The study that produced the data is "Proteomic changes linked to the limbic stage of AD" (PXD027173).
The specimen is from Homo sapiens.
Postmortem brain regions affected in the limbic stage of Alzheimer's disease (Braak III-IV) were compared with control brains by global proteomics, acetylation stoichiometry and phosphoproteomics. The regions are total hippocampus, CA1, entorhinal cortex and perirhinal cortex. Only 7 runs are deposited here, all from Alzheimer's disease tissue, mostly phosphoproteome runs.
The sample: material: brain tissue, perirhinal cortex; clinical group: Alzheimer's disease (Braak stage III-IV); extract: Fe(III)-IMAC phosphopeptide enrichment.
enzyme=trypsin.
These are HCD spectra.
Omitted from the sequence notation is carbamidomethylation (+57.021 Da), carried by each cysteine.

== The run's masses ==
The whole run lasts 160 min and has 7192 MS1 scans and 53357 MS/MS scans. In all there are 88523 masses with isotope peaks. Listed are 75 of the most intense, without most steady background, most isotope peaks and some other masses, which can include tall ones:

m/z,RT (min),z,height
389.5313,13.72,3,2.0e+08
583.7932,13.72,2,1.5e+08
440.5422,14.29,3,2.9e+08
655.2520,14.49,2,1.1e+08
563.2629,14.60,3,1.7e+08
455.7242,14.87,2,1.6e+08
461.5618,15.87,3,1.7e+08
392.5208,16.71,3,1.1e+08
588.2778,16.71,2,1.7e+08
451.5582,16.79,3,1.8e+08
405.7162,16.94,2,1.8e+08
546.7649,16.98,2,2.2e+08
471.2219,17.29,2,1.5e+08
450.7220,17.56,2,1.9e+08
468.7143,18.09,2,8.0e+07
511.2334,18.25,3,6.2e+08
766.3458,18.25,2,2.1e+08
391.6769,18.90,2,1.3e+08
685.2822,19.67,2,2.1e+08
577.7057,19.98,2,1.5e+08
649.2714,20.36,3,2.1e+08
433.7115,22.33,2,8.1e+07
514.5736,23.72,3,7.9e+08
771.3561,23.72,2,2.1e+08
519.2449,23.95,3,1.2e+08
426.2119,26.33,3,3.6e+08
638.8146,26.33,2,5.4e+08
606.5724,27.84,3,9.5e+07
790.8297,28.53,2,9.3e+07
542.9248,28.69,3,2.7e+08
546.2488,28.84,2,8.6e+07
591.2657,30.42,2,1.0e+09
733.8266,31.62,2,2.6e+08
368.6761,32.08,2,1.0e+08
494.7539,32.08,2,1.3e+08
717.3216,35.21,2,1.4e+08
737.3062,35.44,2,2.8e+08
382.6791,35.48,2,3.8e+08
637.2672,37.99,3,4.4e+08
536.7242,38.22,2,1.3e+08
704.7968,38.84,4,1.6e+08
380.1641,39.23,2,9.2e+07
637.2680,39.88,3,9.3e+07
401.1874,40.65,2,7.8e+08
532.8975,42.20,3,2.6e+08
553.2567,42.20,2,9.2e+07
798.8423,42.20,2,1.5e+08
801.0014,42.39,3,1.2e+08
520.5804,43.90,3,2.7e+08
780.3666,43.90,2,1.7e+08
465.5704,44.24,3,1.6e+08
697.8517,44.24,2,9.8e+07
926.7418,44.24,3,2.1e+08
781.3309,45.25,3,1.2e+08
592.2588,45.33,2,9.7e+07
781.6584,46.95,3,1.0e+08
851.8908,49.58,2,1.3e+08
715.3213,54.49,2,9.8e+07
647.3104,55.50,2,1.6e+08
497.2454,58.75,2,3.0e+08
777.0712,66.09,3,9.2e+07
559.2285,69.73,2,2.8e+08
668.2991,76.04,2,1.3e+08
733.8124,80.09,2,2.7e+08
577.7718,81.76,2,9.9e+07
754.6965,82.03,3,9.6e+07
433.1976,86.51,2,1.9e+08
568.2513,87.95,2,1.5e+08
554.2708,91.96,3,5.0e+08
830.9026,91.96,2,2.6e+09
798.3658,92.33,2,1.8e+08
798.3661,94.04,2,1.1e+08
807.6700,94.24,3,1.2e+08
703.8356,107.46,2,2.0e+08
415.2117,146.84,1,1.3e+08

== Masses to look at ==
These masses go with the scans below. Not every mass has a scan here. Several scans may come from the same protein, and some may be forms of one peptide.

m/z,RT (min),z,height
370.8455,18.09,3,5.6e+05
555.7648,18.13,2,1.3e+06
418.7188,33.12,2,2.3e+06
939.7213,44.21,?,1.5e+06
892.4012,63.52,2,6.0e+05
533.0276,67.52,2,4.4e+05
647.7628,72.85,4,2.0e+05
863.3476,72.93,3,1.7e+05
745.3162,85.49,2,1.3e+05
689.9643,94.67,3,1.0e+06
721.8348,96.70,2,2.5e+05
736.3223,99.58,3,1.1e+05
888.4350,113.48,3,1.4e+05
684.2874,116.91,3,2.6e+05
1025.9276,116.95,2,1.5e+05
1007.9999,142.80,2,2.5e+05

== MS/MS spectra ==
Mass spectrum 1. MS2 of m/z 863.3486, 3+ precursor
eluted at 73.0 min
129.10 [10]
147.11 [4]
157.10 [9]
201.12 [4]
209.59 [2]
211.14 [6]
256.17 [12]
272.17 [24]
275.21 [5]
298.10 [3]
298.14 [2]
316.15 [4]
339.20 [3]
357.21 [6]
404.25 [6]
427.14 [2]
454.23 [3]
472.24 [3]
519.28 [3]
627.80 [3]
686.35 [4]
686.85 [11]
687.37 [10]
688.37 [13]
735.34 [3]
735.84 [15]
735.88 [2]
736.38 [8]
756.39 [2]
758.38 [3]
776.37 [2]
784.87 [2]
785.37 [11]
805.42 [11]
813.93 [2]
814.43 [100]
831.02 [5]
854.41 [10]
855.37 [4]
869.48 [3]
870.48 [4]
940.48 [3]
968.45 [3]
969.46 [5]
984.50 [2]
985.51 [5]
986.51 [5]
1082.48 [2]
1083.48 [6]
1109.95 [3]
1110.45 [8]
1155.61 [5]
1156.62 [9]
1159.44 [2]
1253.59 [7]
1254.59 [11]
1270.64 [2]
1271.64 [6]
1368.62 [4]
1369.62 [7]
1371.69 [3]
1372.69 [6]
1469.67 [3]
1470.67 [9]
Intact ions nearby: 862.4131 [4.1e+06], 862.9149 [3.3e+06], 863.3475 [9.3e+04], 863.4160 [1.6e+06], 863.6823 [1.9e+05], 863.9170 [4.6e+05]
Assignments: 272.17 -> y2 | 298.10 -> b2 | 427.14 -> b3 | 1109.95 -> b20-H3PO4 2+ | 1110.45 -> b20-H3PO4 2+ M+1
Ranked matches:
* CHEFVTFSCPGADKGPDT(+79.97)DDPR - 40%
* CHEFVTFS(+79.97)CPGADKGPDTDDPR - 15%
These differ only in where the modification sits.
Protein: Protein kinase C alpha type (PRKCA, P17252), if the peptide is right

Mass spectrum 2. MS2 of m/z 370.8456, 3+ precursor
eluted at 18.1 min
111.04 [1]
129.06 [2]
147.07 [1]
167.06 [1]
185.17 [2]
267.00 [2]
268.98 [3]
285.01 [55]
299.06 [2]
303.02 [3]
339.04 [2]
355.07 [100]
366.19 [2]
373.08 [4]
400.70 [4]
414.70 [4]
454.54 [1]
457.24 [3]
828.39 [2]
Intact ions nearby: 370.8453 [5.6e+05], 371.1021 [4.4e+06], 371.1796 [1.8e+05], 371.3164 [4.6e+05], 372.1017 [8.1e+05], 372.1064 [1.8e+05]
Assignments: 366.19 -> y6 2+ | 400.70 -> y7-H3PO4 2+ | 457.24 -> y8-H3PO4 2+ | 185.17 -> a2
Ranked matches:
* VIS(+79.97)PSEDRK - 90%
Protein: Protein kinase C alpha type (PRKCA, P17252)

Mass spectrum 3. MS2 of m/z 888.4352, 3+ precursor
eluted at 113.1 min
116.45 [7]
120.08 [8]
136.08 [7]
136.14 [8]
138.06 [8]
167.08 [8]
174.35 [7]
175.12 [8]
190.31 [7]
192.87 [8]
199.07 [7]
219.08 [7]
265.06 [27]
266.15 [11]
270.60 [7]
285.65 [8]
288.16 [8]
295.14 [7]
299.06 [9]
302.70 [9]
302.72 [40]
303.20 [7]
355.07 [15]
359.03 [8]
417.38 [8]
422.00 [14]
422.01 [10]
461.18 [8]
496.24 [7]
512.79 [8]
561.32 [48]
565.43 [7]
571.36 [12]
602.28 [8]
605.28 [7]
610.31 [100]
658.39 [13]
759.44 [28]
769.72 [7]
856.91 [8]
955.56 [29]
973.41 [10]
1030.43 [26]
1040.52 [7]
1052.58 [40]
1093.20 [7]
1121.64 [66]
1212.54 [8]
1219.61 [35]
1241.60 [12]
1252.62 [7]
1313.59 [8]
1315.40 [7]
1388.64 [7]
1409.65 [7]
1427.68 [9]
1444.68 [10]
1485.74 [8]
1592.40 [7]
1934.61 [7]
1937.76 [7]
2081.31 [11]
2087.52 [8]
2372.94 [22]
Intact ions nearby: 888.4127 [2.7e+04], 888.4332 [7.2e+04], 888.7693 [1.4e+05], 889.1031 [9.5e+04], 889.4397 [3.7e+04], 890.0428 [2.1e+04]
Assignments: 175.12 -> y1 | 571.36 -> y5 | 658.39 -> y6 | 759.44 -> y7 | 955.56 -> y9 | 1219.61 -> y11 | 610.31 -> y11 2+ | 973.41 -> b9 | 1030.43 -> b10 | 1444.68 -> b14 | 512.79 -> y10-H3PO4 2+ | 1121.64 -> y11-H3PO4 | 561.32 -> y11-H3PO4 2+ | 496.24 -> b5-H2O | 1212.54 -> b12-H2O | 1313.59 -> b13-H2O | 265.06 -> internal PS(+79.97) | 461.18 -> internal PS(+79.97)PV
Ranked matches:
* EPTSVSENEGISTIPS(+79.97)PVTSPVLSR - 90%
Protein: Phospholipase DDHD1 (DDHD1, Q8NEL9)

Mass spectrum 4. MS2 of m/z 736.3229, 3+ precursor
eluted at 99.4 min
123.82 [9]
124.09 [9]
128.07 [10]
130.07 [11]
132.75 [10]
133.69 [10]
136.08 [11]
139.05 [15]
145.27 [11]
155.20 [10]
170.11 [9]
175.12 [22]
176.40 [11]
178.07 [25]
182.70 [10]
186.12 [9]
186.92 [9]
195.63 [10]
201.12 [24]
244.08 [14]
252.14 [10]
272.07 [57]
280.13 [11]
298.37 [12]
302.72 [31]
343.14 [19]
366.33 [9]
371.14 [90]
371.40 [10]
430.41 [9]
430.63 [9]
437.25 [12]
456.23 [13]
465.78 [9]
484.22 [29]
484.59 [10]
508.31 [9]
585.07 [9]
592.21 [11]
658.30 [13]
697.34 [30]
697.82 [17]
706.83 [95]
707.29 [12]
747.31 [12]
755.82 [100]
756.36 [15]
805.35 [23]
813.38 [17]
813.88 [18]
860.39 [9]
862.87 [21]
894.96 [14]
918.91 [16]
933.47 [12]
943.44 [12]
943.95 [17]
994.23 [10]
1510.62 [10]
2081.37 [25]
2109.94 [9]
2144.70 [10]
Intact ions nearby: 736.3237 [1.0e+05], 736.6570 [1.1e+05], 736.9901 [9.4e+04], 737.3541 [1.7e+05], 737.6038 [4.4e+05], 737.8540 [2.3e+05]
Assignments: 175.12 -> y1 | 707.29 -> y11 2+ | 1510.62 -> y12 | 755.82 -> y12 2+ | 805.35 -> y13 2+ | 918.91 -> y15 2+ | 272.07 -> b2 | 371.14 -> b3 | 484.22 -> b4 | 697.34 -> b6 | 658.30 -> y11-H3PO4 2+ | 706.83 -> y12-H3PO4 2+ | 747.31 -> y12-NH3 2+ | 756.36 -> y13-H3PO4 2+ | 813.38 -> y14-H3PO4 2+ | 244.08 -> a2 | 343.14 -> a3 | 456.23 -> a4 | 201.12 -> internal SL | 813.88 -> y14-H3PO4 2+ M+1
Ranked matches:
* (-17.03)-QCVINVPSLCGMDHT(+79.97)EKR - 50%
* (-17.03)-QCVINVPS(+79.97)LCGMDHTEKR - 40%
These differ only in where the modification sits.
Protein: Protein kinase C alpha type (PRKCA, P17252)

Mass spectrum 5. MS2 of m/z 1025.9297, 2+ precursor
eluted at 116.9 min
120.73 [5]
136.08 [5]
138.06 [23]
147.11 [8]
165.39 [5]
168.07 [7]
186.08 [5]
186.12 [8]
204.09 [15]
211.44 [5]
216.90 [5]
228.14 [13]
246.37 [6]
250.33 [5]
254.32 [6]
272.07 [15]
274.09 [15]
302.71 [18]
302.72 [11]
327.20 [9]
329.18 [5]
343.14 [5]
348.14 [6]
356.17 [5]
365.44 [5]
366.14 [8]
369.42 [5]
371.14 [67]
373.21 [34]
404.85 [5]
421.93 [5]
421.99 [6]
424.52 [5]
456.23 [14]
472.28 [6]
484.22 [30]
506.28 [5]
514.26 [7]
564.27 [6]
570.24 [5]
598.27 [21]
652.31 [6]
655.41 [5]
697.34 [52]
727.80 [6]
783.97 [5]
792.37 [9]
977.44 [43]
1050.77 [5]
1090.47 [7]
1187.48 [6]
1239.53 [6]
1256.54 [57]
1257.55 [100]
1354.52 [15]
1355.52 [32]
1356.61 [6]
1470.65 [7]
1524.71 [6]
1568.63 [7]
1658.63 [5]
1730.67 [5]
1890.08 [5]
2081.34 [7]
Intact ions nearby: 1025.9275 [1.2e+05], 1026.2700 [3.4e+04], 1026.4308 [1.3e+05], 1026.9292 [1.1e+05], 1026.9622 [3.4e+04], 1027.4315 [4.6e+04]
Assignments: 147.11 -> y1 | 514.26 -> y4 | 1090.47 -> y9 | 1354.52 -> y11 | 272.07 -> b2 | 371.14 -> b3 | 484.22 -> b4 | 598.27 -> b5 | 697.34 -> b6 | 1256.54 -> y11-H3PO4 | 343.14 -> a3 | 456.23 -> a4 | 327.20 -> internal VIN
Ranked matches:
* (-17.03)-QCVINVPS(+79.97)LCGMDHTEK - 99%
Protein: Protein kinase C alpha type (PRKCA, P17252)

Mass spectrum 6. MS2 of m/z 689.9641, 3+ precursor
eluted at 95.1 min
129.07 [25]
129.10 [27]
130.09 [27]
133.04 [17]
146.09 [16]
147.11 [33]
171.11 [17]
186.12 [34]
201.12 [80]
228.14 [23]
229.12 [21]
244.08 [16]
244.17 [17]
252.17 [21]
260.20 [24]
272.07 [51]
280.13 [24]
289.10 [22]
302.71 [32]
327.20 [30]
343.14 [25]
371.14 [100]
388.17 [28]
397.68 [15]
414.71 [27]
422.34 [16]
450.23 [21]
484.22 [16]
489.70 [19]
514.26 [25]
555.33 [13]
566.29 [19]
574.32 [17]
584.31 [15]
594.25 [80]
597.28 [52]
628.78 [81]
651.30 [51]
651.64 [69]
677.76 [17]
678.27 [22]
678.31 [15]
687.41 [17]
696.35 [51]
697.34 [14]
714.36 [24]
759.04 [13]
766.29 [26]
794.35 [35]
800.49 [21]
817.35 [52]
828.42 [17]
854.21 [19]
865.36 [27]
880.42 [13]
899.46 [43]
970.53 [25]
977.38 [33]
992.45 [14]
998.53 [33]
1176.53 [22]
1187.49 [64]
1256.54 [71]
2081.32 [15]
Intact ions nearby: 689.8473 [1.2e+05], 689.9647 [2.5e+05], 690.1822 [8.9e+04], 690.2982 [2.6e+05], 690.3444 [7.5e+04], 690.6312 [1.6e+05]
Compared with scan 5, this peptide measures about 17.03 Da heavier. Shared peaks include scan 5's y1 and y4. Moved by the same mass: that scan's b2 to 289.10, b3 to 388.17, b6 to 714.36.
Assignments: 147.11 -> y1 | 514.26 -> y4 | 817.35 -> y7 | 977.38 -> y8 | 677.76 -> y11 2+ | 289.10 -> b2 | 388.17 -> b3 | 714.36 -> b6 | 129.10 -> y1-H2O | 130.09 -> y1-NH3 | 1256.54 -> y11-H3PO4 | 628.78 -> y11-H3PO4 2+ | 678.31 -> y12-H3PO4 2+ | 272.07 -> b2-NH3 | 371.14 -> b3-NH3 | 484.22 -> b4-NH3 | 597.28 -> b5-H2O | 696.35 -> b6-H2O | 697.34 -> b6-NH3 | 327.20 -> internal VIN | 133.04 -> imm. C(cam) | 678.27 -> y11 2+ M+1
Ranked matches:
* QCVINVPS(+79.97)LCGMDHTEK - 99%
Protein: Protein kinase C alpha type (PRKCA, P17252)

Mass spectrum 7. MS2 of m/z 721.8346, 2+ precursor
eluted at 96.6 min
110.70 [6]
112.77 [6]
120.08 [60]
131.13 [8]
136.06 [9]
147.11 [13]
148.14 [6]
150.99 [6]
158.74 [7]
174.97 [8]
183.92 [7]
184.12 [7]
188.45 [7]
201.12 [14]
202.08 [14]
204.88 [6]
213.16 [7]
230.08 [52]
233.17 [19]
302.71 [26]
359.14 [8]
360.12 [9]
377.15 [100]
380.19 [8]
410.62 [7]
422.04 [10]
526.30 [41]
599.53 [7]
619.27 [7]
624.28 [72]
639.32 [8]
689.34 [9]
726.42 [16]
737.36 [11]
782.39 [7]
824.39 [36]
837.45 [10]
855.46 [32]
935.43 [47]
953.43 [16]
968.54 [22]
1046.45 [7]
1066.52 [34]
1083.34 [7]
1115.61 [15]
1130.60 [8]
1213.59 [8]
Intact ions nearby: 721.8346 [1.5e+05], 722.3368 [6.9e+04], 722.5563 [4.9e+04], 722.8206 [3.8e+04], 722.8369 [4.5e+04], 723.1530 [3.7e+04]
Assignments: 147.11 -> y1 | 624.28 -> y5 | 737.36 -> y6 | 824.39 -> y7 | 953.43 -> y8 | 1066.52 -> y9 | 1213.59 -> y10 | 230.08 -> b2 | 377.15 -> b3 | 619.27 -> b5 | 526.30 -> y5-H3PO4 | 726.42 -> y7-H3PO4 | 855.46 -> y8-H3PO4 | 935.43 -> y8-H2O | 968.54 -> y9-H3PO4 | 1115.61 -> y10-H3PO4 | 359.14 -> b3-H2O | 360.12 -> b3-NH3 | 202.08 -> a2 | 201.12 -> internal SL | 120.08 -> imm. F
Ranked matches:
* NDFIESLPNS(+79.97)VK - 99%
Protein: Nucleosome assembly protein 1-like 5 (NAP1L5, Q96NT1)

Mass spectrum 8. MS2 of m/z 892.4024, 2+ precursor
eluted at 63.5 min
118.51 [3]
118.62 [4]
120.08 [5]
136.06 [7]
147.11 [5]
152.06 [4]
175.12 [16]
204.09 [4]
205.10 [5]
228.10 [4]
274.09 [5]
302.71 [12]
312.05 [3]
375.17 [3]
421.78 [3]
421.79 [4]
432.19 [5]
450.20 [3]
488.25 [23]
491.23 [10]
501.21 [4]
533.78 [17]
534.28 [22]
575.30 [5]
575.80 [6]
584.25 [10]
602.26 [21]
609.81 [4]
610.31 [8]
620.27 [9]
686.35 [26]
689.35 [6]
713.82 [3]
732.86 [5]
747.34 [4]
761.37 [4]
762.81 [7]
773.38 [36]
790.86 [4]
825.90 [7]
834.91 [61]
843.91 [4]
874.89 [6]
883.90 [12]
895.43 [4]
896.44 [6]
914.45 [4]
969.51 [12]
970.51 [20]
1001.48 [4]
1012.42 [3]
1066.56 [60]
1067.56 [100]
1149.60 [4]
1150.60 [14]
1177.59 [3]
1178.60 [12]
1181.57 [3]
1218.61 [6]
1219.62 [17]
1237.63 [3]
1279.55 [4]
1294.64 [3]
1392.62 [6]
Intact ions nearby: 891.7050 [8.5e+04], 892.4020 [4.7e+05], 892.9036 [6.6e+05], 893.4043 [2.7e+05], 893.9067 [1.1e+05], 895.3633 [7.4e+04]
Assignments: 175.12 -> y1 | 488.25 -> y4 | 686.35 -> y6 | 773.38 -> y7 | 969.51 -> y9 | 1066.56 -> y10 | 533.78 -> y10 2+ | 205.10 -> b2 | 450.20 -> b5 | 1149.60 -> y11-H3PO4 | 575.30 -> y11-H3PO4 2+ | 375.17 -> b4-H2O | 432.19 -> b5-H2O | 620.27 -> b7-H3PO4 | 120.08 -> imm. F | 534.28 -> y10 2+ M+1 | 575.80 -> y11-H3PO4 2+ M+1
Ranked matches:
* FGSTGST(+79.97)PPVSPTPSER - 95%
Protein: Myocardin-related transcription factor A (MRTFA, Q969V6)

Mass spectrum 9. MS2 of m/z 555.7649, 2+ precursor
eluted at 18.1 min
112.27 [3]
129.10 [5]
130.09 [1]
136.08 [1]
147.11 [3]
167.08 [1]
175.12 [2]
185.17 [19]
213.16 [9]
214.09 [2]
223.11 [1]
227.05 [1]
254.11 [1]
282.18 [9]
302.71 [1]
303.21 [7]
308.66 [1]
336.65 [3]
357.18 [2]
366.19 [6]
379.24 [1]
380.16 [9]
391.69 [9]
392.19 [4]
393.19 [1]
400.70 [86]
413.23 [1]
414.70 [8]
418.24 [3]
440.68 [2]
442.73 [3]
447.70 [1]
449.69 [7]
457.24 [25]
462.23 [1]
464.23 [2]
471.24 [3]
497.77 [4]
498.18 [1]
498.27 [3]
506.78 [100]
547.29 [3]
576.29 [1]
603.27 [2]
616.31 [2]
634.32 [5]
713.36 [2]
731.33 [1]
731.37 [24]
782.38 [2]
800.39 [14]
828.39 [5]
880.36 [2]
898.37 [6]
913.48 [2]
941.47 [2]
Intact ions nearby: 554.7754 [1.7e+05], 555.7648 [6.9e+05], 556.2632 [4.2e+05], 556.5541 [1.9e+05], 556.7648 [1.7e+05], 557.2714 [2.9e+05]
Assignments: 147.11 -> y1 | 303.21 -> y2 | 418.24 -> y3 | 547.29 -> y4 | 634.32 -> y5 | 731.37 -> y6 | 366.19 -> y6 2+ | 898.37 -> y7 | 449.69 -> y7 2+ | 213.16 -> b2 | 380.16 -> b3 | 129.10 -> y1-H2O | 130.09 -> y1-NH3 | 616.31 -> y5-H2O | 308.66 -> y5-H2O 2+ | 713.36 -> y6-H2O | 357.18 -> y6-H2O 2+ | 800.39 -> y7-H3PO4 | 880.36 -> y7-H2O | 400.70 -> y7-H3PO4 2+ | 440.68 -> y7-H2O 2+ | 913.48 -> y8-H3PO4 | 457.24 -> y8-H3PO4 2+ | 282.18 -> b3-H3PO4 | 379.24 -> b4-H3PO4 | 185.17 -> a2 | 506.78 -> precursor-H3PO4 2+
Ranked matches:
* VIS(+79.97)PSEDRK - 99%
Protein: Protein kinase C alpha type (PRKCA, P17252)

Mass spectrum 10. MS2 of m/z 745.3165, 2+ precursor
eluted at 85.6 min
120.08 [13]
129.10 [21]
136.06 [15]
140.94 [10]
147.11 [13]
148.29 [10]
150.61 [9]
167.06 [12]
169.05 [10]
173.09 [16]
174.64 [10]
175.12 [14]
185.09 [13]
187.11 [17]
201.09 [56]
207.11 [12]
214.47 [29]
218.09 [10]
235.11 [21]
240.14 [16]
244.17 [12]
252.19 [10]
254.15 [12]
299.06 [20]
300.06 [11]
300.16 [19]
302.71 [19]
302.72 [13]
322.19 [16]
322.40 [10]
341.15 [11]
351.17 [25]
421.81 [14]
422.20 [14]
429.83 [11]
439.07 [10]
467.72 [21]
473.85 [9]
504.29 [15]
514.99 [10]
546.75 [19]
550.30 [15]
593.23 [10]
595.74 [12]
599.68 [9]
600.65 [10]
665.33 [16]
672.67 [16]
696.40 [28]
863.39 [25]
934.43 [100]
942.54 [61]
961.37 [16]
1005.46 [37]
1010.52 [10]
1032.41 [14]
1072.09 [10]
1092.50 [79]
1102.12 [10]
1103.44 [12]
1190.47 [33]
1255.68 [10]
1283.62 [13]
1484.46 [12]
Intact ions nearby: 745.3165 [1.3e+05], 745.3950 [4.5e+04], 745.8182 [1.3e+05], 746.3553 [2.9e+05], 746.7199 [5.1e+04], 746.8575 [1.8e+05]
Assignments: 175.12 -> y1 | 322.19 -> y2 | 550.30 -> y4 | 665.33 -> y5 | 961.37 -> y7 | 1032.41 -> y8 | 1103.44 -> y9 | 1190.47 -> y10 | 595.74 -> y10 2+ | 201.09 -> b2 | 300.16 -> b3 | 863.39 -> y7-H3PO4 | 934.43 -> y8-H3PO4 | 467.72 -> y8-H3PO4 2+ | 1005.46 -> y9-H3PO4 | 1092.50 -> y10-H3PO4 | 546.75 -> y10-H3PO4 2+ | 173.09 -> a2 | 187.11 -> internal VS | 120.08 -> imm. F
Ranked matches:
* EAVSAAS(+79.97)EDDIFR - 99%
Protein: Voltage-dependent L-type calcium channel subunit alpha-1C (CACNA1C, Q13936)

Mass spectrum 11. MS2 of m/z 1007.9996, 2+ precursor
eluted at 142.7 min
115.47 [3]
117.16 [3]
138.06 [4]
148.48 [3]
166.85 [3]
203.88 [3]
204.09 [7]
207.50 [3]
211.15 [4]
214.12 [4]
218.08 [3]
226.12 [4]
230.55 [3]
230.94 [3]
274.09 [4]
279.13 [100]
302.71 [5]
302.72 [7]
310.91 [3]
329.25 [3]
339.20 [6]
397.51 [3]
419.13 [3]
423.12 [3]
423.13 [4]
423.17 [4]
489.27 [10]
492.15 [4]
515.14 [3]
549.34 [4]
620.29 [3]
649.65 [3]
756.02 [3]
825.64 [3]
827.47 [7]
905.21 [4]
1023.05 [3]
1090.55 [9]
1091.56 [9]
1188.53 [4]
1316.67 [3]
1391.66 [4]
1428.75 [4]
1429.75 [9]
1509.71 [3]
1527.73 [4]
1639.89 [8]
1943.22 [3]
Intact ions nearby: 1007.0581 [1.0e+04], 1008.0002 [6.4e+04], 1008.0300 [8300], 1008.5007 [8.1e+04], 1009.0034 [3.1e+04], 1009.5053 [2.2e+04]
Assignments: 279.13 -> y2 | 489.27 -> y4 | 827.47 -> y7 | 214.12 -> b2 | 1188.53 -> b11 | 1090.55 -> b11-H3PO4 | 1428.75 -> b14-H3PO4 | 1509.71 -> b14-NH3 | 211.15 -> internal PL | 226.12 -> internal PQ | 339.20 -> internal LPQ | 549.34 -> internal PLPQL | 1091.56 -> b11-H3PO4 M+1
Ranked matches:
* NVSQLS(+79.97)PDGPLPQLPLPY - 50%
* NVS(+79.97)QLSPDGPLPQLPLPY - 10%
These differ only in where the modification sits.
Protein: Trafficking protein particle complex subunit 8 (TRAPPC8, Q9Y2L5), if the peptide is right

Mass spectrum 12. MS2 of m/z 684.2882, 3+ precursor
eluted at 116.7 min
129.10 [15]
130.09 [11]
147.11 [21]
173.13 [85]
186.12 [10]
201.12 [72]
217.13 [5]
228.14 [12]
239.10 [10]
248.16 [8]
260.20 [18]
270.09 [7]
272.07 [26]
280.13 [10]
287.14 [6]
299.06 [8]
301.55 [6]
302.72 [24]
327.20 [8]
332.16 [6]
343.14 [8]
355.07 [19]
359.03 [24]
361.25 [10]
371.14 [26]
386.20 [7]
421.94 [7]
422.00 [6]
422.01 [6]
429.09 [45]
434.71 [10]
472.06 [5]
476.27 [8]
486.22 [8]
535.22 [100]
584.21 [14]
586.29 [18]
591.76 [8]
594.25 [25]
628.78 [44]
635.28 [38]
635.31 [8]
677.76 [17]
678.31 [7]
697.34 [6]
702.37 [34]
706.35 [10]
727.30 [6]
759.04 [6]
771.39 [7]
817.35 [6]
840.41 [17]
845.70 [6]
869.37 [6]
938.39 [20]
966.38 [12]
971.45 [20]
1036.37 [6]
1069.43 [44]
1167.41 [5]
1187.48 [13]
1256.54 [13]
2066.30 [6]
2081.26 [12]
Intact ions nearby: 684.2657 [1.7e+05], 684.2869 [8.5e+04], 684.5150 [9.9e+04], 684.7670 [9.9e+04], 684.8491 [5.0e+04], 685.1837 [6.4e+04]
The same neutral mass as scan 5, at another charge and at about the same time. Recurring here: scan 5's b2, b3, b6 and y1.
Assignments: 147.11 -> y1 | 817.35 -> y7 | 677.76 -> y11 2+ | 727.30 -> y12 2+ | 272.07 -> b2 | 371.14 -> b3 | 697.34 -> b6 | 129.10 -> y1-H2O | 130.09 -> y1-NH3 | 1256.54 -> y11-H3PO4 | 628.78 -> y11-H3PO4 2+ | 678.31 -> y12-H3PO4 2+ | 343.14 -> a3
Ranked matches:
* (-17.03)-QCVINVPS(+79.97)LCGMDHTEK - 90%
Protein: Protein kinase C alpha type (PRKCA, P17252)

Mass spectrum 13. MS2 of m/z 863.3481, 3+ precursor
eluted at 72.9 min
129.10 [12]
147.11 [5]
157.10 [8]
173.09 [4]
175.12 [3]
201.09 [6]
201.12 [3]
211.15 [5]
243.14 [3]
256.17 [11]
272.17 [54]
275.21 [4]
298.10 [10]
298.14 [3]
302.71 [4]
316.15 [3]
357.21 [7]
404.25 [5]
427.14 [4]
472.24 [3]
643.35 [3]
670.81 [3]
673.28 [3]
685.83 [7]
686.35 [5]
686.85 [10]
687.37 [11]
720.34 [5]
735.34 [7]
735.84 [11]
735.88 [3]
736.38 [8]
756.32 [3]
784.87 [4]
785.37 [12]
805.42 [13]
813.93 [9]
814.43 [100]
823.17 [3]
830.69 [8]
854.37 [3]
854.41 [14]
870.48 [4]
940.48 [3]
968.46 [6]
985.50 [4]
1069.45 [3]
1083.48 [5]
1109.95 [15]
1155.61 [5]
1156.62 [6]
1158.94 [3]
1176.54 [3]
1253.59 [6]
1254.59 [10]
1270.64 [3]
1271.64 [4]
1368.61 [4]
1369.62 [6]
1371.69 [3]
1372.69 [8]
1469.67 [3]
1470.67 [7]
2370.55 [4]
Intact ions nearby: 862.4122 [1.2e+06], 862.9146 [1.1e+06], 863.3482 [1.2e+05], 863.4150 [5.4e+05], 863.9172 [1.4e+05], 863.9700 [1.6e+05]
Assignments: 175.12 -> y1 | 272.17 -> y2 | 670.81 -> y13 2+ | 298.10 -> b2 | 427.14 -> b3 | 673.28 -> b5 | 1158.94 -> b20 2+ | 854.37 -> y8-H2O | 756.32 -> b6-H2O | 1109.95 -> b20-H3PO4 2+ | 830.69 -> precursor-H3PO4 3+
Ranked matches:
* CHEFVTFS(+79.97)CPGADKGPDTDDPR - 40%
* CHEFVTFSCPGADKGPDT(+79.97)DDPR - 25%
* CHEFVT(+79.97)FSCPGADKGPDTDDPR - 20%
These differ only in where the modification sits.
Protein: Protein kinase C alpha type (PRKCA, P17252)

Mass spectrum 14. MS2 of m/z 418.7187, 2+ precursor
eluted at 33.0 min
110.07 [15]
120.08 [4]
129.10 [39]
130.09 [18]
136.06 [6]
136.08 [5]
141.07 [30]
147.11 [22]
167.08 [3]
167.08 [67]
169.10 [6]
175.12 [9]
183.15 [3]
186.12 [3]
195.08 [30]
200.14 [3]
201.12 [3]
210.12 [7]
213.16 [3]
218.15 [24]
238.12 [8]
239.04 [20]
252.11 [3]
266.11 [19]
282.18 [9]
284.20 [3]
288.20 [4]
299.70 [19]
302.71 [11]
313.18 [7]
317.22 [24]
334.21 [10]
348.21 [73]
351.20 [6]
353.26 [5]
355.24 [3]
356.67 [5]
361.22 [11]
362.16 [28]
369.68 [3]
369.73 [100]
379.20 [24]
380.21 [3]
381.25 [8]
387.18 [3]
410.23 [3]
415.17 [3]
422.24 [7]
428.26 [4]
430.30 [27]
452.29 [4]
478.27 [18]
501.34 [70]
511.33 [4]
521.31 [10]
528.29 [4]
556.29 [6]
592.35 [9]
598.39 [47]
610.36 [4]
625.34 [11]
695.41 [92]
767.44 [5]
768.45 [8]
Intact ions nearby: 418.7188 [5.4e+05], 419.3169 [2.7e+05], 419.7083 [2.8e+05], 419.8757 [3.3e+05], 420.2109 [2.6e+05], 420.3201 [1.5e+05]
Assignments: 147.11 -> y1 | 218.15 -> y2 | 317.22 -> y3 | 430.30 -> y4 | 501.34 -> y5 | 598.39 -> y6 | 299.70 -> y6 2+ | 239.04 -> b2 | 129.10 -> y1-H2O | 130.09 -> y1-NH3 | 200.14 -> y2-H2O | 201.12 -> y2-NH3 | 334.21 -> y7-H3PO4 2+ | 141.07 -> b2-H3PO4 | 238.12 -> b3-H3PO4 | 422.24 -> b5-H3PO4 | 521.31 -> b6-H3PO4 | 592.35 -> b7-H3PO4 | 369.73 -> precursor-H3PO4 2+ | 169.10 -> internal PA | 213.16 -> internal LV | 282.18 -> internal PAL | 284.20 -> internal ALV | 355.24 -> internal ALVA | 381.25 -> internal PALV | 452.29 -> internal PALVA
Ranked matches:
* AS(+79.97)PALVAK - 99%
Protein: Signal transducing adapter molecule 1 (STAM, Q92783)

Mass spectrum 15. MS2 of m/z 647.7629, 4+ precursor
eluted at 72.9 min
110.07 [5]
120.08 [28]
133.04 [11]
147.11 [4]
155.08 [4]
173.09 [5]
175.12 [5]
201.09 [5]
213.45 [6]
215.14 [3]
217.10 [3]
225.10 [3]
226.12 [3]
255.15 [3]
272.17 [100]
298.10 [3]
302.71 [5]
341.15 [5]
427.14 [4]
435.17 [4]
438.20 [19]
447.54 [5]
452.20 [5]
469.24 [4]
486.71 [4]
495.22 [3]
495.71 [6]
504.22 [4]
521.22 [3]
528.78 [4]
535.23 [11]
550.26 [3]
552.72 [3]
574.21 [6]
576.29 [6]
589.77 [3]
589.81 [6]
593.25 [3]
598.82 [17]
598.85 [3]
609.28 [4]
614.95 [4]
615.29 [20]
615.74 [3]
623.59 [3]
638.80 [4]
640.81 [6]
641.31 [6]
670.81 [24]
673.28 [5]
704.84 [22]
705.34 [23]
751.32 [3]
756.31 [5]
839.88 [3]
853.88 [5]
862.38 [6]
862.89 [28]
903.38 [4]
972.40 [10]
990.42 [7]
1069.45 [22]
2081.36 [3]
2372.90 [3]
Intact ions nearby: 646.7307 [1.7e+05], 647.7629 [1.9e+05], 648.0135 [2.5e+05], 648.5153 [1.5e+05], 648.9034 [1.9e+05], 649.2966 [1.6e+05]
Assignments: 175.12 -> y1 | 272.17 -> y2 | 670.81 -> y13 2+ | 447.54 -> y13 3+ | 298.10 -> b2 | 427.14 -> b3 | 574.21 -> b4 | 673.28 -> b5 | 255.15 -> y2-NH3 | 756.31 -> b6-H3PO4 | 903.38 -> b7-H3PO4 | 452.20 -> b7-H3PO4 2+ | 990.42 -> b8-H3PO4 | 495.71 -> b8-H3PO4 2+ | 133.04 -> a1 | 155.08 -> internal PG | 226.12 -> internal PGA | 341.15 -> internal PGAD | 469.24 -> internal PGADK | 110.07 -> imm. H | 120.08 -> imm. F
Ranked matches:
* CHEFVT(+79.97)FSCPGADKGPDTDDPR - 85%
Protein: Protein kinase C alpha type (PRKCA, P17252)

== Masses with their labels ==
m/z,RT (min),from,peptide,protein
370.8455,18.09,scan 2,VIS(+79.97)PSEDRK,PRKCA
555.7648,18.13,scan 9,VIS(+79.97)PSEDRK,PRKCA
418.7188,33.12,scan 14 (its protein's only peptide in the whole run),AS(+79.97)PALVAK,STAM (rests on one peptide)
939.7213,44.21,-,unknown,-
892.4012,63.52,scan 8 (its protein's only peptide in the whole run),FGSTGST(+79.97)PPVSPTPSER,MRTFA (rests on one peptide)
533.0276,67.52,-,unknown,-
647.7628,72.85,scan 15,CHEFVT(+79.97)FSCPGADKGPDTDDPR,PRKCA
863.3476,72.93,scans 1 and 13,CHEFVTFS(+79.97)CPGADKGPDTDDPR (site uncertain),PRKCA
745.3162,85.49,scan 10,EAVSAAS(+79.97)EDDIFR,CACNA1C
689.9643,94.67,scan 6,QCVINVPS(+79.97)LCGMDHTEK,PRKCA
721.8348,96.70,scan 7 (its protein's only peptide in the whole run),NDFIESLPNS(+79.97)VK,NAP1L5 (rests on one peptide)
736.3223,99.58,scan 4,(-17.03)-QCVINVPSLCGMDHT(+79.97)EKR (site uncertain),PRKCA
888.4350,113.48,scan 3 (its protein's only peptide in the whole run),EPTSVSENEGISTIPS(+79.97)PVTSPVLSR,DDHD1 (rests on one peptide)
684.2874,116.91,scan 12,(-17.03)-QCVINVPS(+79.97)LCGMDHTEK,PRKCA
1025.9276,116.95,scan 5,(-17.03)-QCVINVPS(+79.97)LCGMDHTEK,PRKCA
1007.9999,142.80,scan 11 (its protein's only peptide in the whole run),NVSQLS(+79.97)PDGPLPQLPLPY (uncertain),"TRAPPC8, if the peptide is right (rests on one peptide)"

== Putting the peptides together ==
- Scans 2, 4, 5, 6, 9, 12, 13 and 15: 4 peptides of Protein kinase C alpha type (PRKCA, P17252). These scans cover residues 78-99, 142-159 and 317-325 of its 672 residues. Scan 1 may belong here too.